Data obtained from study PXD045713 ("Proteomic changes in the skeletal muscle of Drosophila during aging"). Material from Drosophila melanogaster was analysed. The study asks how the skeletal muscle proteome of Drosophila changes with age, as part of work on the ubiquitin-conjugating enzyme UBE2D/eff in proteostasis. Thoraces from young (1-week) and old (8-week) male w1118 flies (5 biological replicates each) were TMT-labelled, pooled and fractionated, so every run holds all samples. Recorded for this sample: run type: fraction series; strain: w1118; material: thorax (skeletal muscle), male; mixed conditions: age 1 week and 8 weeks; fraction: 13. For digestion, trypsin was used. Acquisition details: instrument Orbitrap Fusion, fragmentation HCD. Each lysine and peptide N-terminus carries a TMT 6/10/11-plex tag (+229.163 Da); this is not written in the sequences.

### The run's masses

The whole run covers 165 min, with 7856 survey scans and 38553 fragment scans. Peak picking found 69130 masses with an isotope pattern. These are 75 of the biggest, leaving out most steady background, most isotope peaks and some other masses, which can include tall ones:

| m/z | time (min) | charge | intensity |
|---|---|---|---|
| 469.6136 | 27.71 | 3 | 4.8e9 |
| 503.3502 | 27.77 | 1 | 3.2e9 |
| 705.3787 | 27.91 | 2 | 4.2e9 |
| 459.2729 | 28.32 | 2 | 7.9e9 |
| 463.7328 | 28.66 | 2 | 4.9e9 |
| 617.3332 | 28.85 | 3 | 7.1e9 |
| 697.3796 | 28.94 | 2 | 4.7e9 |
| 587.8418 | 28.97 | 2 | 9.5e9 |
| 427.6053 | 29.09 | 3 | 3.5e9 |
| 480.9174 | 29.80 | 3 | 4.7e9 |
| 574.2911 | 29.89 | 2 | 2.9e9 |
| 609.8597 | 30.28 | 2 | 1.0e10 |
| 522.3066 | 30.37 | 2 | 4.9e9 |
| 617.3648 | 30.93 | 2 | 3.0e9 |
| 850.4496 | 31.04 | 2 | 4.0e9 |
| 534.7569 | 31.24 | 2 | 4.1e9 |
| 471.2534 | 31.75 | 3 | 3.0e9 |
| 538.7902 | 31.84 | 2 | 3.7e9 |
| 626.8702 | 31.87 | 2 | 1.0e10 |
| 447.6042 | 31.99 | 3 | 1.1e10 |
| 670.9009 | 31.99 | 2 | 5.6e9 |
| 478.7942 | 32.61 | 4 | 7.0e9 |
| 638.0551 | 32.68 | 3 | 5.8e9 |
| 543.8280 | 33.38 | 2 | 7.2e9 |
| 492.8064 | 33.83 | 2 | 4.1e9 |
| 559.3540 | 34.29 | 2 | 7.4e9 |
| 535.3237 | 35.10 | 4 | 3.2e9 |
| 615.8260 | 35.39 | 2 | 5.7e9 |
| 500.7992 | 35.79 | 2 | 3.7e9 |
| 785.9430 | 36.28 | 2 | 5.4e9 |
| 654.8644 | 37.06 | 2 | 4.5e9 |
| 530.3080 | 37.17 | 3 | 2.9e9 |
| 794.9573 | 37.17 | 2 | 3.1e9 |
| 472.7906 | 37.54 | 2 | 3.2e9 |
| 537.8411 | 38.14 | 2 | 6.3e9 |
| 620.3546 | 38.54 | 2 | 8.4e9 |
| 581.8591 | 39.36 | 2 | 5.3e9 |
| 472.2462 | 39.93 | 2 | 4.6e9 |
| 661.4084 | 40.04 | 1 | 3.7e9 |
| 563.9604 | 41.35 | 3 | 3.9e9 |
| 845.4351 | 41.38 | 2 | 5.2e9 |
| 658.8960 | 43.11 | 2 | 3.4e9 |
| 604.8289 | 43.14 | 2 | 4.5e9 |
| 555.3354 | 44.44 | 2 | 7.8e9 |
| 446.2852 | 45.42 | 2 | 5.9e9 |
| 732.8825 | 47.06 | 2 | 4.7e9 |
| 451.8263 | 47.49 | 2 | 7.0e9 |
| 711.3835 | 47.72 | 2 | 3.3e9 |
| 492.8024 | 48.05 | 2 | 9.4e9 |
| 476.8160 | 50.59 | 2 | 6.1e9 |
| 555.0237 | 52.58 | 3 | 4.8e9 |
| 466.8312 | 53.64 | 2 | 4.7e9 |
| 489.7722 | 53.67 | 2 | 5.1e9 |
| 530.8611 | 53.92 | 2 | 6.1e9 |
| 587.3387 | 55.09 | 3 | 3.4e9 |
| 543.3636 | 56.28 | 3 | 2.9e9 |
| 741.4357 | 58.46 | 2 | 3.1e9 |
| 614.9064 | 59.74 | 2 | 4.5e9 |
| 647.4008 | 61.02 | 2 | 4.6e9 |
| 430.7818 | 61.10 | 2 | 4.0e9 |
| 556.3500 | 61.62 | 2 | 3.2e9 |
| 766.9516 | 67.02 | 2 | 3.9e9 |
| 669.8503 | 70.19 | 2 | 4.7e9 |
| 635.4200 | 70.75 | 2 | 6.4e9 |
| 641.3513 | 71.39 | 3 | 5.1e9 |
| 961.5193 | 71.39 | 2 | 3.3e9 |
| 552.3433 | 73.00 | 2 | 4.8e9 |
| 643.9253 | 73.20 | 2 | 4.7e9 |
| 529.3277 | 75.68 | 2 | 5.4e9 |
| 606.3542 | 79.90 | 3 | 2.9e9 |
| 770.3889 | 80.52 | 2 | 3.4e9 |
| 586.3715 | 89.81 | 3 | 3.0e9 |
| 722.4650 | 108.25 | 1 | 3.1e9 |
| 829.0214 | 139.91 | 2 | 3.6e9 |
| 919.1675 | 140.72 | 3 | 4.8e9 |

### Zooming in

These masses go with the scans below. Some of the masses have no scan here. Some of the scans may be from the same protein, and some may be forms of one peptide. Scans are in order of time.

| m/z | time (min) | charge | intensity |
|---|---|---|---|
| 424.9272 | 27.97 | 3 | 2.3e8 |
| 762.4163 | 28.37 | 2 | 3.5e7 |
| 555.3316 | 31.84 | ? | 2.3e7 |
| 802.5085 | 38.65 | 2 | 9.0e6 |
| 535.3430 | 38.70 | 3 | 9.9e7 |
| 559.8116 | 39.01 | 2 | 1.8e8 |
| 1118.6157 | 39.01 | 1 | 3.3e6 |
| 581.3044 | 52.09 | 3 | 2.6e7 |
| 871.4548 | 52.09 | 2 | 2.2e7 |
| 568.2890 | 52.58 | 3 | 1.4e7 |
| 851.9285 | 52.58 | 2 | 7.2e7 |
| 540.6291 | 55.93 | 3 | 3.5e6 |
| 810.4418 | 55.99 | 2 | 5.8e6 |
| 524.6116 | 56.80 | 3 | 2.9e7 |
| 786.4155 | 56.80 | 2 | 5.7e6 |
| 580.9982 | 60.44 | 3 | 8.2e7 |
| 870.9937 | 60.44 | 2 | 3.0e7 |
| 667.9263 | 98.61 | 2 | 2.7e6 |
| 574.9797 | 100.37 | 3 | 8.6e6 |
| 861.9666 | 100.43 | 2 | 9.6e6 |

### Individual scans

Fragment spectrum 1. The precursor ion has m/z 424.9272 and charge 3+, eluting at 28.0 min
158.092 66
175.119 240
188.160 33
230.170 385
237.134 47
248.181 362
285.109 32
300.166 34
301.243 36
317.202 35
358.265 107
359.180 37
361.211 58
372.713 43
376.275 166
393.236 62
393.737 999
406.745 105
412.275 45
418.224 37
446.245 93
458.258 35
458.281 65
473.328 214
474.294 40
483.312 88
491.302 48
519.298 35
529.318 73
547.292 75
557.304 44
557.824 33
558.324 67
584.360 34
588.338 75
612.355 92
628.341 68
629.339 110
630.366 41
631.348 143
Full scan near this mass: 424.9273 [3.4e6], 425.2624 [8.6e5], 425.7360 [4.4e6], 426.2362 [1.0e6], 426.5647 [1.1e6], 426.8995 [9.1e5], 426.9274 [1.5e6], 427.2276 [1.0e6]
Matches:
1. SETPRPK - more likely than not, 70%
2. another sequence or form - less likely, 30%
From: Uncoordinated 115a, isoform B (Unc-115a, E1JIH3), if the peptide is right
Ion assignments:
158.092 66 ?
175.119 240 ?
188.160 33 ?
230.170 385 tag ion
237.134 47 ?
248.181 362 ?
285.109 32 ?
300.166 34 ?
301.243 36 ?
317.202 35 b1+
358.265 107 y1-H2O+
359.180 37 ?
361.211 58 ?
372.713 43 ?
376.275 166 y1+
393.236 62 ?
393.737 999 ?
406.745 105 ?
412.275 45 ?
418.224 37 ?
446.245 93 b2+
458.258 35 ?
458.281 65 ?
473.328 214 y2+
474.294 40 ?
483.312 88 ?
491.302 48 ?
519.298 35 a3+
529.318 73 ?
547.292 75 b3+
557.304 44 ?
557.824 33 ?
558.324 67 ?
584.360 34 ?
588.338 75 ?
612.355 92 ?
628.341 68 ?
629.339 110 ?
630.366 41 ?
631.348 143 ?

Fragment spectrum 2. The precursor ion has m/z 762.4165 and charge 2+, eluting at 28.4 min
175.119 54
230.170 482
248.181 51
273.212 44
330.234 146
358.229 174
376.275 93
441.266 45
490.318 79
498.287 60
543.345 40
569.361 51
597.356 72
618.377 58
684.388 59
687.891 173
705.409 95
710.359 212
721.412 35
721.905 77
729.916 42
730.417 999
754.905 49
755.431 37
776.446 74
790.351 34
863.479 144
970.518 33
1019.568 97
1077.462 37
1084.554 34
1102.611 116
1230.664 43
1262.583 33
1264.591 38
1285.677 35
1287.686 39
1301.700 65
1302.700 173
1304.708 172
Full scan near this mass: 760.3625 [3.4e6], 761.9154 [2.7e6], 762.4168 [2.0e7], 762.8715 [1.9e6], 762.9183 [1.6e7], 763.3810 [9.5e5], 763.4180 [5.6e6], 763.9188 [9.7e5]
Matches:
1. QM[Oxidation]GVSASQNK - almost certain, 99%
From: Neuroglian (Nrg, P20241)
Ion assignments:
175.119 54 ?
230.170 482 tag ion
248.181 51 ?
273.212 44 ?
330.234 146 a1+
358.229 174 b1+
376.275 93 y1+
441.266 45 b2-CH4SO+
490.318 79 y2+
498.287 60 b3-CH4SO+
543.345 40 ?
569.361 51 ?
597.356 72 b4-CH4SO+
618.377 58 y3+
684.388 59 b5-CH4SO+
687.891 173 ?
705.409 95 y4+
710.359 212 ?
721.412 35 ?
721.905 77 ?
729.916 42 ?
730.417 999 p-CH4SO++
754.905 49 ?
755.431 37 ?
776.446 74 y5+
790.351 34 ?
863.479 144 y6+
970.518 33 b8-CH4SO+
1019.568 97 y8+
1077.462 37 ?
1084.554 34 b9-CH4SO+
1102.611 116 y9-CH4SO+
1230.664 43 ?
1262.583 33 ?
1264.591 38 ?
1285.677 35 ?
1287.686 39 ?
1301.700 65 ?
1302.700 173 ?
1304.708 172 ?

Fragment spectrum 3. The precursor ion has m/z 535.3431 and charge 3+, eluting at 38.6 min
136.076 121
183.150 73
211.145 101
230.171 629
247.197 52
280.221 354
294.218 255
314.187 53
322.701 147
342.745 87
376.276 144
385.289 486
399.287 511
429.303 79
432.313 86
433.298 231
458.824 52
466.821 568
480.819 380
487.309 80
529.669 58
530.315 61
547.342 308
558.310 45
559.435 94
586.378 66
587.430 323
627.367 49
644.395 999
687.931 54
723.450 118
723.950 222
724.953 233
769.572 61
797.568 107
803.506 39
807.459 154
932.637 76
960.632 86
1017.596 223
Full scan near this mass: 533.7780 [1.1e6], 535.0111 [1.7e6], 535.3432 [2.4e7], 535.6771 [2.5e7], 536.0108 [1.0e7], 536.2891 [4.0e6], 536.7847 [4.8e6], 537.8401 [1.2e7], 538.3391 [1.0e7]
Matches:
1. KPLYPNGK - almost certain, 99%
From: Neuroglian (Nrg, P20241)
Ion assignments:
136.076 121 immonium Y
183.150 73 int(PL-CO)
211.145 101 int(PL)
230.171 629 tag ion
247.197 52 ?
280.221 354 ?
294.218 255 b1++
314.187 53 y4-NH3++
322.701 147 y4++
342.745 87 b2++
376.276 144 y1+
385.289 486 ?
399.287 511 b3++
429.303 79 ?
432.313 86 ?
433.298 231 y2+
458.824 52 ?
466.821 568 ?
480.819 380 b4++
487.309 80 ?
529.669 58 p-NH3+++
530.315 61 y3-NH3+
547.342 308 y3+
558.310 45 ?
559.435 94 a1+
586.378 66 ?
587.430 323 b1+
627.367 49 y4-NH3+
644.395 999 y4+
687.931 54 ?
723.450 118 ?
723.950 222 ?
724.953 233 ?
769.572 61 a3+
797.568 107 b3+
803.506 39 ?
807.459 154 y5+
932.637 76 a4+
960.632 86 b4+
1017.596 223 y7+

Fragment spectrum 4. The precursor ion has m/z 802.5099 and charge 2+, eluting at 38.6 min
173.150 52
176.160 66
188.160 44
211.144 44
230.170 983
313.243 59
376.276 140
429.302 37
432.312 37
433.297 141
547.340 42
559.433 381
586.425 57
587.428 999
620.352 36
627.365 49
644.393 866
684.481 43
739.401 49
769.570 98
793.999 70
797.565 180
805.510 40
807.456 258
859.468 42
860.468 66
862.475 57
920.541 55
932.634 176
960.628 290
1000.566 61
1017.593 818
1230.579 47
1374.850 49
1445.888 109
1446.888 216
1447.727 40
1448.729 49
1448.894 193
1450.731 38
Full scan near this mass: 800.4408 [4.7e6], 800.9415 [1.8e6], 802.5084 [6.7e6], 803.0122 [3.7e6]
Same neutral mass as scan 3, at another charge and at about the same time. Recurring here: that scan's b3+, b4+, y1+, y2+, y3+, y4+, y5+ and y7+.
Matches:
1. KPLYPNGK - almost certain, 99%
From: Neuroglian (Nrg, P20241)
Ion assignments:
173.150 52 ?
176.160 66 ?
188.160 44 ?
211.144 44 int(PL)
230.170 983 tag ion
313.243 59 ?
376.276 140 y1+
429.302 37 ?
432.312 37 ?
433.297 141 y2+
547.340 42 y3+
559.433 381 a1+
586.425 57 ?
587.428 999 b1+
620.352 36 ?
627.365 49 y4-NH3+
644.393 866 y4+
684.481 43 b2+
739.401 49 ?
769.570 98 a3+
793.999 70 p-NH3++
797.565 180 b3+
805.510 40 ?
807.456 258 y5+
859.468 42 ?
860.468 66 ?
862.475 57 ?
920.541 55 y6+
932.634 176 a4+
960.628 290 b4+
1000.566 61 y7-NH3+
1017.593 818 y7+
1230.579 47 ?
1374.850 49 ?
1445.888 109 ?
1446.888 216 ?
1447.727 40 ?
1448.729 49 ?
1448.894 193 ?
1450.731 38 ?

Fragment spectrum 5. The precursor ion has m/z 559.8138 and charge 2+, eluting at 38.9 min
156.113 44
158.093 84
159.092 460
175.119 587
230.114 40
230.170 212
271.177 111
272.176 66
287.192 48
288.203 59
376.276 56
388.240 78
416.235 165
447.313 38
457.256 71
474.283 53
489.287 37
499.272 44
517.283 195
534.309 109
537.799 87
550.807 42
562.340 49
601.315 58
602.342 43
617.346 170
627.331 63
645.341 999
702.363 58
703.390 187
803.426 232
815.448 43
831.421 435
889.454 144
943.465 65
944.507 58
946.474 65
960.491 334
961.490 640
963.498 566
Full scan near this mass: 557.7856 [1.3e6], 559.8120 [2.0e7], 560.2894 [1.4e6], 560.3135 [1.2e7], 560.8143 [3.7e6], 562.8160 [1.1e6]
Matches:
1. GETQWIR - almost certain, 99%
From: Neuroglian (Nrg, P20241)
Ion assignments:
156.113 44 ?
158.093 84 y1-NH3+
159.092 460 immonium W
175.119 587 y1+
230.114 40 int(TQ)
230.170 212 tag ion
271.177 111 y2-NH3+
272.176 66 ?
287.192 48 b1+
288.203 59 y2+
376.276 56 ?
388.240 78 a2+
416.235 165 b2+
447.313 38 ?
457.256 71 y3-NH3+
474.283 53 y3+
489.287 37 a3+
499.272 44 b3-H2O+
517.283 195 b3+
534.309 109 ?
537.799 87 ?
550.807 42 p-H2O++
562.340 49 ?
601.315 58 ?
602.342 43 y4+
617.346 170 a4+
627.331 63 b4-H2O+
645.341 999 b4+
702.363 58 ?
703.390 187 y5+
803.426 232 a5+
815.448 43 ?
831.421 435 b5+
889.454 144 ?
943.465 65 ?
944.507 58 b6+
946.474 65 ?
960.491 334 ?
961.490 640 ?
963.498 566 ?

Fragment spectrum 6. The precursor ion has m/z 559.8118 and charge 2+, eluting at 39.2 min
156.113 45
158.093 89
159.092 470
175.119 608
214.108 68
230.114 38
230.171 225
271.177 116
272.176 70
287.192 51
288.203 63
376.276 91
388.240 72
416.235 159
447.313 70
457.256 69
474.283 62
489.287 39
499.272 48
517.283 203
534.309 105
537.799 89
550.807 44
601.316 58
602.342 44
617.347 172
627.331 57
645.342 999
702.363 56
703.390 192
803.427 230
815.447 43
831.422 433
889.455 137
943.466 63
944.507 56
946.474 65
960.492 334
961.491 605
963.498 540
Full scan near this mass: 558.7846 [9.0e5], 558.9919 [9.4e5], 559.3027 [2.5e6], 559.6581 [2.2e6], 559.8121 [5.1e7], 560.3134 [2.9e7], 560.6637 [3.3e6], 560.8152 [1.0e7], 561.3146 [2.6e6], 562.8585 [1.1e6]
Same precursor as scan 5 and at about the same time. Shared peaks include scan 5's b4+, b5+, b6+, y1+, y2+, y3+, y4+ and y5+.
Matches:
1. GETQWIR - almost certain, 99%
From: Neuroglian (Nrg, P20241)
Ion assignments:
156.113 45 ?
158.093 89 y1-NH3+
159.092 470 immonium W
175.119 608 y1+
214.108 68 ?
230.114 38 int(TQ)
230.171 225 tag ion
271.177 116 y2-NH3+
272.176 70 ?
287.192 51 b1+
288.203 63 y2+
376.276 91 ?
388.240 72 a2+
416.235 159 b2+
447.313 70 ?
457.256 69 y3-NH3+
474.283 62 y3+
489.287 39 a3+
499.272 48 b3-H2O+
517.283 203 b3+
534.309 105 ?
537.799 89 ?
550.807 44 p-H2O++
601.316 58 ?
602.342 44 y4+
617.347 172 a4+
627.331 57 b4-H2O+
645.342 999 b4+
702.363 56 ?
703.390 192 y5+
803.427 230 a5+
815.447 43 ?
831.422 433 b5+
889.455 137 ?
943.466 63 ?
944.507 56 b6+
946.474 65 ?
960.492 334 ?
961.491 605 ?
963.498 540 ?

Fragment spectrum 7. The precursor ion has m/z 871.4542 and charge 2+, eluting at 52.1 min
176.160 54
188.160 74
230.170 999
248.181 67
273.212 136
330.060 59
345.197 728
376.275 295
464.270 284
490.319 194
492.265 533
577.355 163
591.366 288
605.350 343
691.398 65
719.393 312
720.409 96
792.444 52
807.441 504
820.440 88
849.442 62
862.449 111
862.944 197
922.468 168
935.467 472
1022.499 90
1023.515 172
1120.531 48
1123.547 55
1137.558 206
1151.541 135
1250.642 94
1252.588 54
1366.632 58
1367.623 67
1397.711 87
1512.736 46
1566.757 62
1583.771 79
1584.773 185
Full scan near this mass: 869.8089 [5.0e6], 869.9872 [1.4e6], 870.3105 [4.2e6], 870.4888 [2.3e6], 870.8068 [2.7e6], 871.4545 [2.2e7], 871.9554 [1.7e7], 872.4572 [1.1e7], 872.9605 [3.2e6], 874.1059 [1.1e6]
Matches:
1. DFLNTDSETNK - almost certain, 99%
From: Arginyl-tRNA--protein transferase 1 (Ate1, O96539)
Ion assignments:
176.160 54 ?
188.160 74 ?
230.170 999 tag ion
248.181 67 ?
273.212 136 ?
330.060 59 ?
345.197 728 b1+
376.275 295 y1+
464.270 284 a2+
490.319 194 y2+
492.265 533 b2+
577.355 163 a3+
591.366 288 y3+
605.350 343 b3+
691.398 65 a4+
719.393 312 b4+
720.409 96 y4+
792.444 52 a5+
807.441 504 y5+
820.440 88 b5+
849.442 62 ?
862.449 111 p-H2O++
862.944 197 p-NH3++
922.468 168 y6+
935.467 472 b6+
1022.499 90 b7+
1023.515 172 y7+
1120.531 48 y8-NH3+
1123.547 55 a8+
1137.558 206 y8+
1151.541 135 b8+
1250.642 94 y9+
1252.588 54 b9+
1366.632 58 b10+
1367.623 67 ?
1397.711 87 y10+
1512.736 46 ?
1566.757 62 ?
1583.771 79 ?
1584.773 185 ?

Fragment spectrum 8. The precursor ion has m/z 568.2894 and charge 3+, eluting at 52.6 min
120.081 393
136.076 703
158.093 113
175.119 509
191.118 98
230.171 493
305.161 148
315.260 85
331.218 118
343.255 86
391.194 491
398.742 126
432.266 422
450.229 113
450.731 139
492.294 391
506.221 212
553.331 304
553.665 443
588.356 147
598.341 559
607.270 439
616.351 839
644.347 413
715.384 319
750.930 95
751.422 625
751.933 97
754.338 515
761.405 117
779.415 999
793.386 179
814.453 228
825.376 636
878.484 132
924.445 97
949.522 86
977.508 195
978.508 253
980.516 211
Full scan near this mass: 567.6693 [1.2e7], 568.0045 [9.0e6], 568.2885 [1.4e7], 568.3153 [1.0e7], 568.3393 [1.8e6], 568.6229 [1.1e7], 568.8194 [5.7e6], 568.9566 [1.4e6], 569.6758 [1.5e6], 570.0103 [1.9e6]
Matches:
1. TTPSYVAFTDSER - almost certain, 99%
From: Heat shock protein 68 (Hsp68, O97125) (or a close relative)
Ion assignments:
120.081 393 immonium F
136.076 703 immonium Y
158.093 113 y1-NH3+
175.119 509 y1+
191.118 98 ?
230.171 493 tag ion
305.161 148 ?
315.260 85 ?
331.218 118 b1+
343.255 86 ?
391.194 491 y3+
398.742 126 ?
432.266 422 b2+
450.229 113 ?
450.731 139 ?
492.294 391 ?
506.221 212 y4+
553.331 304 ?
553.665 443 ?
588.356 147 a4+
598.341 559 b4-H2O+
607.270 439 y5+
616.351 839 b4+
644.347 413 ?
715.384 319 ?
750.930 95 ?
751.422 625 a5+
751.933 97 ?
754.338 515 y6+
761.405 117 b5-H2O+
779.415 999 b5+
793.386 179 ?
814.453 228 ?
825.376 636 y7+
878.484 132 b6+
924.445 97 y8+
949.522 86 b7+
977.508 195 ?
978.508 253 ?
980.516 211 ?

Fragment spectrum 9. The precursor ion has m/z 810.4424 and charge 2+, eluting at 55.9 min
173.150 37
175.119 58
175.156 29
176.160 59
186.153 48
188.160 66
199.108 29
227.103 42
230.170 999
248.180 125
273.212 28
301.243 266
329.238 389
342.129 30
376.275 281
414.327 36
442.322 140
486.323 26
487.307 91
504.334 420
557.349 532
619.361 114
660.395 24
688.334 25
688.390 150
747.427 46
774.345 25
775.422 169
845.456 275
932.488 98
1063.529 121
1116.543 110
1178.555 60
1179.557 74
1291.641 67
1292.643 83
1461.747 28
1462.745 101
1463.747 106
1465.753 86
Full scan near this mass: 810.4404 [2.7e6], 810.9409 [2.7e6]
Matches:
1. VIDMSPEDQK - almost certain, 99%
From: Isoform A of Chloride channel protein 2 (ClC-a, Q9VGH7-2) (or a close relative)
Ion assignments:
173.150 37 ?
175.119 58 ?
175.156 29 ?
176.160 59 ?
186.153 48 ?
188.160 66 ?
199.108 29 int(PE-CO)
227.103 42 int(PE)
230.170 999 tag ion
248.180 125 ?
273.212 28 ?
301.243 266 a1+
329.238 389 b1+
342.129 30 int(PED)
376.275 281 y1+
414.327 36 a2+
442.322 140 b2+
486.323 26 y2-H2O+
487.307 91 y2-NH3+
504.334 420 y2+
557.349 532 b3+
619.361 114 y3+
660.395 24 a4+
688.334 25 ?
688.390 150 b4+
747.427 46 a5+
774.345 25 ?
775.422 169 b5+
845.456 275 y5+
932.488 98 y6+
1063.529 121 y7+
1116.543 110 b8+
1178.555 60 y8+
1179.557 74 y8+ iso1
1291.641 67 y9+
1292.643 83 y9+ iso1
1461.747 28 ?
1462.745 101 ?
1463.747 106 ?
1465.753 86 ?

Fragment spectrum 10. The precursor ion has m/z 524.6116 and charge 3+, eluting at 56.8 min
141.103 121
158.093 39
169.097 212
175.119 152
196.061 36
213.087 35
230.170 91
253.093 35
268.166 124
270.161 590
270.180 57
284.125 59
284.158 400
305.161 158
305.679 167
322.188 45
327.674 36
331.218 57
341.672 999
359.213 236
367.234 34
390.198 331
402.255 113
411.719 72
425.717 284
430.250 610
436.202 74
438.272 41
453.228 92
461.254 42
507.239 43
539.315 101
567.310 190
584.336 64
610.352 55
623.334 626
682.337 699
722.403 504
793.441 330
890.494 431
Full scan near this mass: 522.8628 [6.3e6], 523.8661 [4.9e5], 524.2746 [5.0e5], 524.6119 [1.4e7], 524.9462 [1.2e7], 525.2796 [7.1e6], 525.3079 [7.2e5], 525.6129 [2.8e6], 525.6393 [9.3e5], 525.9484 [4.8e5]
Matches:
1. EAHDPAVVAMFR - almost certain, 99%
From: Sepiapterin reductase (CG12117, B4F5L3)
Ion assignments:
141.103 121 int(PA-CO)
158.093 39 y1-NH3+
169.097 212 int(PA)
175.119 152 y1+
196.061 36 ?
213.087 35 int(DP)
230.170 91 tag ion
253.093 35 int(HD)
268.166 124 int(PAV)
270.161 590 ?
270.180 57 int(AVV)
284.125 59 int(DPA)
284.158 400 b3++
305.161 158 y2-NH3+
305.679 167 ?
322.188 45 y2+
327.674 36 ?
331.218 57 a1+
341.672 999 b4++
359.213 236 b1+
367.234 34 int(PAVV)
390.198 331 b5++
402.255 113 a2+
411.719 72 ?
425.717 284 b6++
430.250 610 b2+
436.202 74 y3-NH3+
438.272 41 int(PAVVA)
453.228 92 y3+
461.254 42 ?
507.239 43 y4-NH3+
539.315 101 a3+
567.310 190 b3+
584.336 64 ?
610.352 55 ?
623.334 626 y5+
682.337 699 b4+
722.403 504 y6+
793.441 330 y7+
890.494 431 y8+

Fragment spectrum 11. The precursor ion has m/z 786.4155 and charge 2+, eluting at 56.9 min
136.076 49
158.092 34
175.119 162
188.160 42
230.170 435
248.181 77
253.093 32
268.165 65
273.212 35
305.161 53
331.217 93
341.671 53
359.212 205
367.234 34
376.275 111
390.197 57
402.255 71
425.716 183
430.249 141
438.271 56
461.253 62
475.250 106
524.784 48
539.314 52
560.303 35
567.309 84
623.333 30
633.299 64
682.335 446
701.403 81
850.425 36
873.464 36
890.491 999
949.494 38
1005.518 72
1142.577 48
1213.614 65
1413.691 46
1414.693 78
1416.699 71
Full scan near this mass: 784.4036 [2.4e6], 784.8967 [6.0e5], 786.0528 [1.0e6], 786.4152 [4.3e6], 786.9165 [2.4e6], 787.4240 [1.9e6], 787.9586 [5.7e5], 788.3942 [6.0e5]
Same neutral mass as scan 10, in a different charge state and at about the same time. The peaks in common include scan 10's b1+, b2+, b3+, b4+, b6++, y1+, y5+ and y8+.
Matches:
1. EAHDPAVVAMFR - almost certain, 99%
From: Sepiapterin reductase (CG12117, B4F5L3)
Ion assignments:
136.076 49 ?
158.092 34 y1-NH3+
175.119 162 y1+
188.160 42 ?
230.170 435 tag ion
248.181 77 ?
253.093 32 int(HD)
268.165 65 int(PAV)
273.212 35 ?
305.161 53 y2-NH3+
331.217 93 a1+
341.671 53 ?
359.212 205 b1+
367.234 34 int(PAVV)
376.275 111 ?
390.197 57 ?
402.255 71 a2+
425.716 183 b6++
430.249 141 b2+
438.271 56 int(PAVVA)
461.253 62 ?
475.250 106 b7++
524.784 48 b8++
539.314 52 a3+
560.303 35 b9++
567.309 84 b3+
623.333 30 y5+
633.299 64 ?
682.335 446 b4+
701.403 81 ?
850.425 36 b6+
873.464 36 y8-NH3+
890.491 999 y8+
949.494 38 b7+
1005.518 72 y9+
1142.577 48 y10+
1213.614 65 y11+
1413.691 46 ?
1414.693 78 ?
1416.699 71 ?

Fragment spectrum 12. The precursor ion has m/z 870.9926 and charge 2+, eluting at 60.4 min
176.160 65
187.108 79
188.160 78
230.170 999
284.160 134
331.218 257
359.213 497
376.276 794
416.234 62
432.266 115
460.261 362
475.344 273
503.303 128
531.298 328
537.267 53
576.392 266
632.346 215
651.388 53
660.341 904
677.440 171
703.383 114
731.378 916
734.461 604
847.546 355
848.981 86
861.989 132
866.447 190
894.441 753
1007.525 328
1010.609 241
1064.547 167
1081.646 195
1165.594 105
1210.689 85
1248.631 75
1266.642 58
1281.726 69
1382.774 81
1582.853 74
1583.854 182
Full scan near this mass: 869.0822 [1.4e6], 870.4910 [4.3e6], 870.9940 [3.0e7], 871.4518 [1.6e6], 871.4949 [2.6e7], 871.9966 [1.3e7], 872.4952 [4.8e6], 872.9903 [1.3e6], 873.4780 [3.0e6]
Matches:
1. ETAEAYLGTTVK - almost certain, 99%
From: Heat shock protein 68 (Hsp68, O97125)
Ion assignments:
176.160 65 ?
187.108 79 ?
188.160 78 ?
230.170 999 tag ion
284.160 134 ?
331.218 257 a1+
359.213 497 b1+
376.276 794 y1+
416.234 62 ?
432.266 115 a2+
460.261 362 b2+
475.344 273 y2+
503.303 128 a3+
531.298 328 b3+
537.267 53 ?
576.392 266 y3+
632.346 215 a4+
651.388 53 ?
660.341 904 b4+
677.440 171 y4+
703.383 114 a5+
731.378 916 b5+
734.461 604 y5+
847.546 355 y6+
848.981 86 ?
861.989 132 p-H2O++
866.447 190 a6+
894.441 753 b6+
1007.525 328 b7+
1010.609 241 y7+
1064.547 167 b8+
1081.646 195 y8+
1165.594 105 b9+
1210.689 85 y9+
1248.631 75 b10-H2O+
1266.642 58 b10+
1281.726 69 y10+
1382.774 81 y11+
1582.853 74 ?
1583.854 182 ?

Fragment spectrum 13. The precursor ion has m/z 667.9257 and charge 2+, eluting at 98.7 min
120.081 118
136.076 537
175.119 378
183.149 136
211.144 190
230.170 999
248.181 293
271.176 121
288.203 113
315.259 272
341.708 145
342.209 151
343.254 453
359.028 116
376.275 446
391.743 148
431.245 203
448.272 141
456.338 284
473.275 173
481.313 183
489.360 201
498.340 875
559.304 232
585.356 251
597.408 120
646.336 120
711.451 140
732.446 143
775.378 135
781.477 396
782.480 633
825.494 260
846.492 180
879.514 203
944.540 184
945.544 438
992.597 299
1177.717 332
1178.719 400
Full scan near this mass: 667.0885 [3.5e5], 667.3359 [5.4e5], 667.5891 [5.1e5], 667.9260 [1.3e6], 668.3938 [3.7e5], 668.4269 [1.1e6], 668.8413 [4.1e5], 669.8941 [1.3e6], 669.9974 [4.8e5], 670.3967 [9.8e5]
Matches:
1. LLFENLK - almost certain, 99%
From: Uncharacterized protein, isoform A (alphalike, A0A0B4LG94)
Ion assignments:
120.081 118 immonium F
136.076 537 ?
175.119 378 ?
183.149 136 ?
211.144 190 ?
230.170 999 tag ion
248.181 293 ?
271.176 121 ?
288.203 113 ?
315.259 272 a1+
341.708 145 ?
342.209 151 ?
343.254 453 b1+
359.028 116 ?
376.275 446 y1+
391.743 148 ?
431.245 203 ?
448.272 141 ?
456.338 284 b2+
473.275 173 ?
481.313 183 ?
489.360 201 y2+
498.340 875 ?
559.304 232 ?
585.356 251 ?
597.408 120 ?
646.336 120 ?
711.451 140 ?
732.446 143 b4+
775.378 135 ?
781.477 396 ?
782.480 633 ?
825.494 260 ?
846.492 180 b5+
879.514 203 y5+
944.540 184 ?
945.544 438 ?
992.597 299 y6+
1177.717 332 ?
1178.719 400 ?

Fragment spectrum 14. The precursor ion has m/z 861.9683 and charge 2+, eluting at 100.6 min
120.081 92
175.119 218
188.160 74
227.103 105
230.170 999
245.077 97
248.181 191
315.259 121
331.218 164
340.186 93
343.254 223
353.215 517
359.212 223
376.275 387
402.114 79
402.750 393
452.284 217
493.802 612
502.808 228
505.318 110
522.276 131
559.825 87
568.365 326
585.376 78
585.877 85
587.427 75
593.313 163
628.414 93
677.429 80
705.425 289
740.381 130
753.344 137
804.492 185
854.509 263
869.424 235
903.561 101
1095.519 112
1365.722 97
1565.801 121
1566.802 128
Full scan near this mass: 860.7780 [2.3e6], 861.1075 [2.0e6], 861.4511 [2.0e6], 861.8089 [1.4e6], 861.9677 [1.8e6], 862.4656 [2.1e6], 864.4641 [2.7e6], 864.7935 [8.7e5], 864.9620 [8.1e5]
Matches:
1. EYAFEPELLINR - almost certain, 99%
From: Isoform A of Chloride channel protein 2 (ClC-a, Q9VGH7-2)
Ion assignments:
120.081 92 immonium F
175.119 218 y1+
188.160 74 ?
227.103 105 ?
230.170 999 tag ion
245.077 97 ?
248.181 191 ?
315.259 121 ?
331.218 164 a1+
340.186 93 int(PEL)
343.254 223 ?
353.215 517 ?
359.212 223 b1+
376.275 387 ?
402.114 79 ?
402.750 393 ?
452.284 217 ?
493.802 612 ?
502.808 228 ?
505.318 110 ?
522.276 131 b2+
559.825 87 ?
568.365 326 ?
585.376 78 ?
585.877 85 ?
587.427 75 ?
593.313 163 b3+
628.414 93 y5+
677.429 80 ?
705.425 289 ?
740.381 130 b4+
753.344 137 ?
804.492 185 ?
854.509 263 y7+
869.424 235 b5+
903.561 101 ?
1095.519 112 b7+
1365.722 97 ?
1565.801 121 ?
1566.802 128 ?

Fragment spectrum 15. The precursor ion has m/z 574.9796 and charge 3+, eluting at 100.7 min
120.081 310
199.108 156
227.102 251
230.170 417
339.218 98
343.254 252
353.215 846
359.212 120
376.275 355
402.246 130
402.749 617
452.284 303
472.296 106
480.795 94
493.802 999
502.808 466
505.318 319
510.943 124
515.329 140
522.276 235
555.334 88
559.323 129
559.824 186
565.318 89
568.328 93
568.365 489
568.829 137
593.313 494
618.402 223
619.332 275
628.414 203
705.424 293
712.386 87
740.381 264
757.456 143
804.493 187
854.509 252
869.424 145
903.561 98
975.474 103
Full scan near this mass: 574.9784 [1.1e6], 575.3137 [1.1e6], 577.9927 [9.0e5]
The same neutral mass as scan 14, at another charge and at about the same time. Recurring here: scan 14's b1+, b2+, b3+, b4+, b5+, y5+ and y7+.
Matches:
1. EYAFEPELLINR - almost certain, 99%
From: Isoform A of Chloride channel protein 2 (ClC-a, Q9VGH7-2)
Ion assignments:
120.081 310 immonium F
199.108 156 ?
227.102 251 ?
230.170 417 tag ion
339.218 98 ?
343.254 252 ?
353.215 846 ?
359.212 120 b1+
376.275 355 ?
402.246 130 y3+
402.749 617 ?
452.284 303 ?
472.296 106 ?
480.795 94 ?
493.802 999 ?
502.808 466 ?
505.318 319 ?
510.943 124 ?
515.329 140 y4+
522.276 235 b2+
555.334 88 ?
559.323 129 ?
559.824 186 ?
565.318 89 a3+
568.328 93 ?
568.365 489 ?
568.829 137 ?
593.313 494 b3+
618.402 223 ?
619.332 275 ?
628.414 203 y5+
705.424 293 ?
712.386 87 a4+
740.381 264 b4+
757.456 143 y6+
804.493 187 ?
854.509 252 y7+
869.424 145 b5+
903.561 98 ?
975.474 103 ?

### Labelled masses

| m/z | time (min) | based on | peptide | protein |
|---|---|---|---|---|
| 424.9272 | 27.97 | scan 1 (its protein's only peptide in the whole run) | SETPRPK (uncertain) | Unc-115a, if the peptide is right (rests on one peptide) |
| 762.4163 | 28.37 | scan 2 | QM[Oxidation]GVSASQNK | Nrg |
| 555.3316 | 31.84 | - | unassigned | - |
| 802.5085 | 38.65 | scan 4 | KPLYPNGK | Nrg |
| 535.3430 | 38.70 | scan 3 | KPLYPNGK | Nrg |
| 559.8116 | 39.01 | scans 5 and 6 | GETQWIR | Nrg |
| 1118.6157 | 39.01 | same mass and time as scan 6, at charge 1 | GETQWIR | Nrg |
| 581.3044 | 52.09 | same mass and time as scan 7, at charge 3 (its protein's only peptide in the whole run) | DFLNTDSETNK | Ate1 (rests on one peptide) |
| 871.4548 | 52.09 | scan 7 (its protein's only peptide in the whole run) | DFLNTDSETNK | Ate1 (rests on one peptide) |
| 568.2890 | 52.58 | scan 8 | TTPSYVAFTDSER | Hsp68 (or a close relative) |
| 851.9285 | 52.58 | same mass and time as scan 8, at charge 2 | TTPSYVAFTDSER | Hsp68 (or a close relative) |
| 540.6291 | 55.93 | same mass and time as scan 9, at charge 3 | VIDMSPEDQK | ClC-a (or a close relative) |
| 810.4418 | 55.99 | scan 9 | VIDMSPEDQK | ClC-a (or a close relative) |
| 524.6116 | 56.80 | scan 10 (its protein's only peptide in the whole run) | EAHDPAVVAMFR | Sepiapterin reductase (B4F5L3) (rests on one peptide) |
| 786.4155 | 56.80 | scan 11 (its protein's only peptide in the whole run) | EAHDPAVVAMFR | Sepiapterin reductase (B4F5L3) (rests on one peptide) |
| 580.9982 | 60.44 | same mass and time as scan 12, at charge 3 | ETAEAYLGTTVK | Hsp68 |
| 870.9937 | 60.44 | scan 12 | ETAEAYLGTTVK | Hsp68 |
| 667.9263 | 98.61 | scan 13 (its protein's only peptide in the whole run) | LLFENLK | alphalike (rests on one peptide) |
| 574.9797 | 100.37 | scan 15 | EYAFEPELLINR | ClC-a |
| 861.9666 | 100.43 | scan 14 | EYAFEPELLINR | ClC-a |

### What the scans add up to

- Scans 2, 3, 4, 5 and 6: 3 peptides of Neuroglian (Nrg, P20241). These scans cover residues 234-243, 939-946 and 1065-1071 of its 1302 residues.
- Scans 8 and 12: 2 peptides of Heat shock protein 68 (Hsp68, O97125). These scans cover residues 34-46 and 126-137 of its 635 residues. 1 of the peptides could also come from a close relative.
- Scans 9, 14 and 15: 2 peptides of Isoform A of Chloride channel protein 2 (ClC-a, Q9VGH7-2). These scans cover residues 15-26 and 1002-1011 of its 1176 residues. 1 of the peptides could also come from a close relative.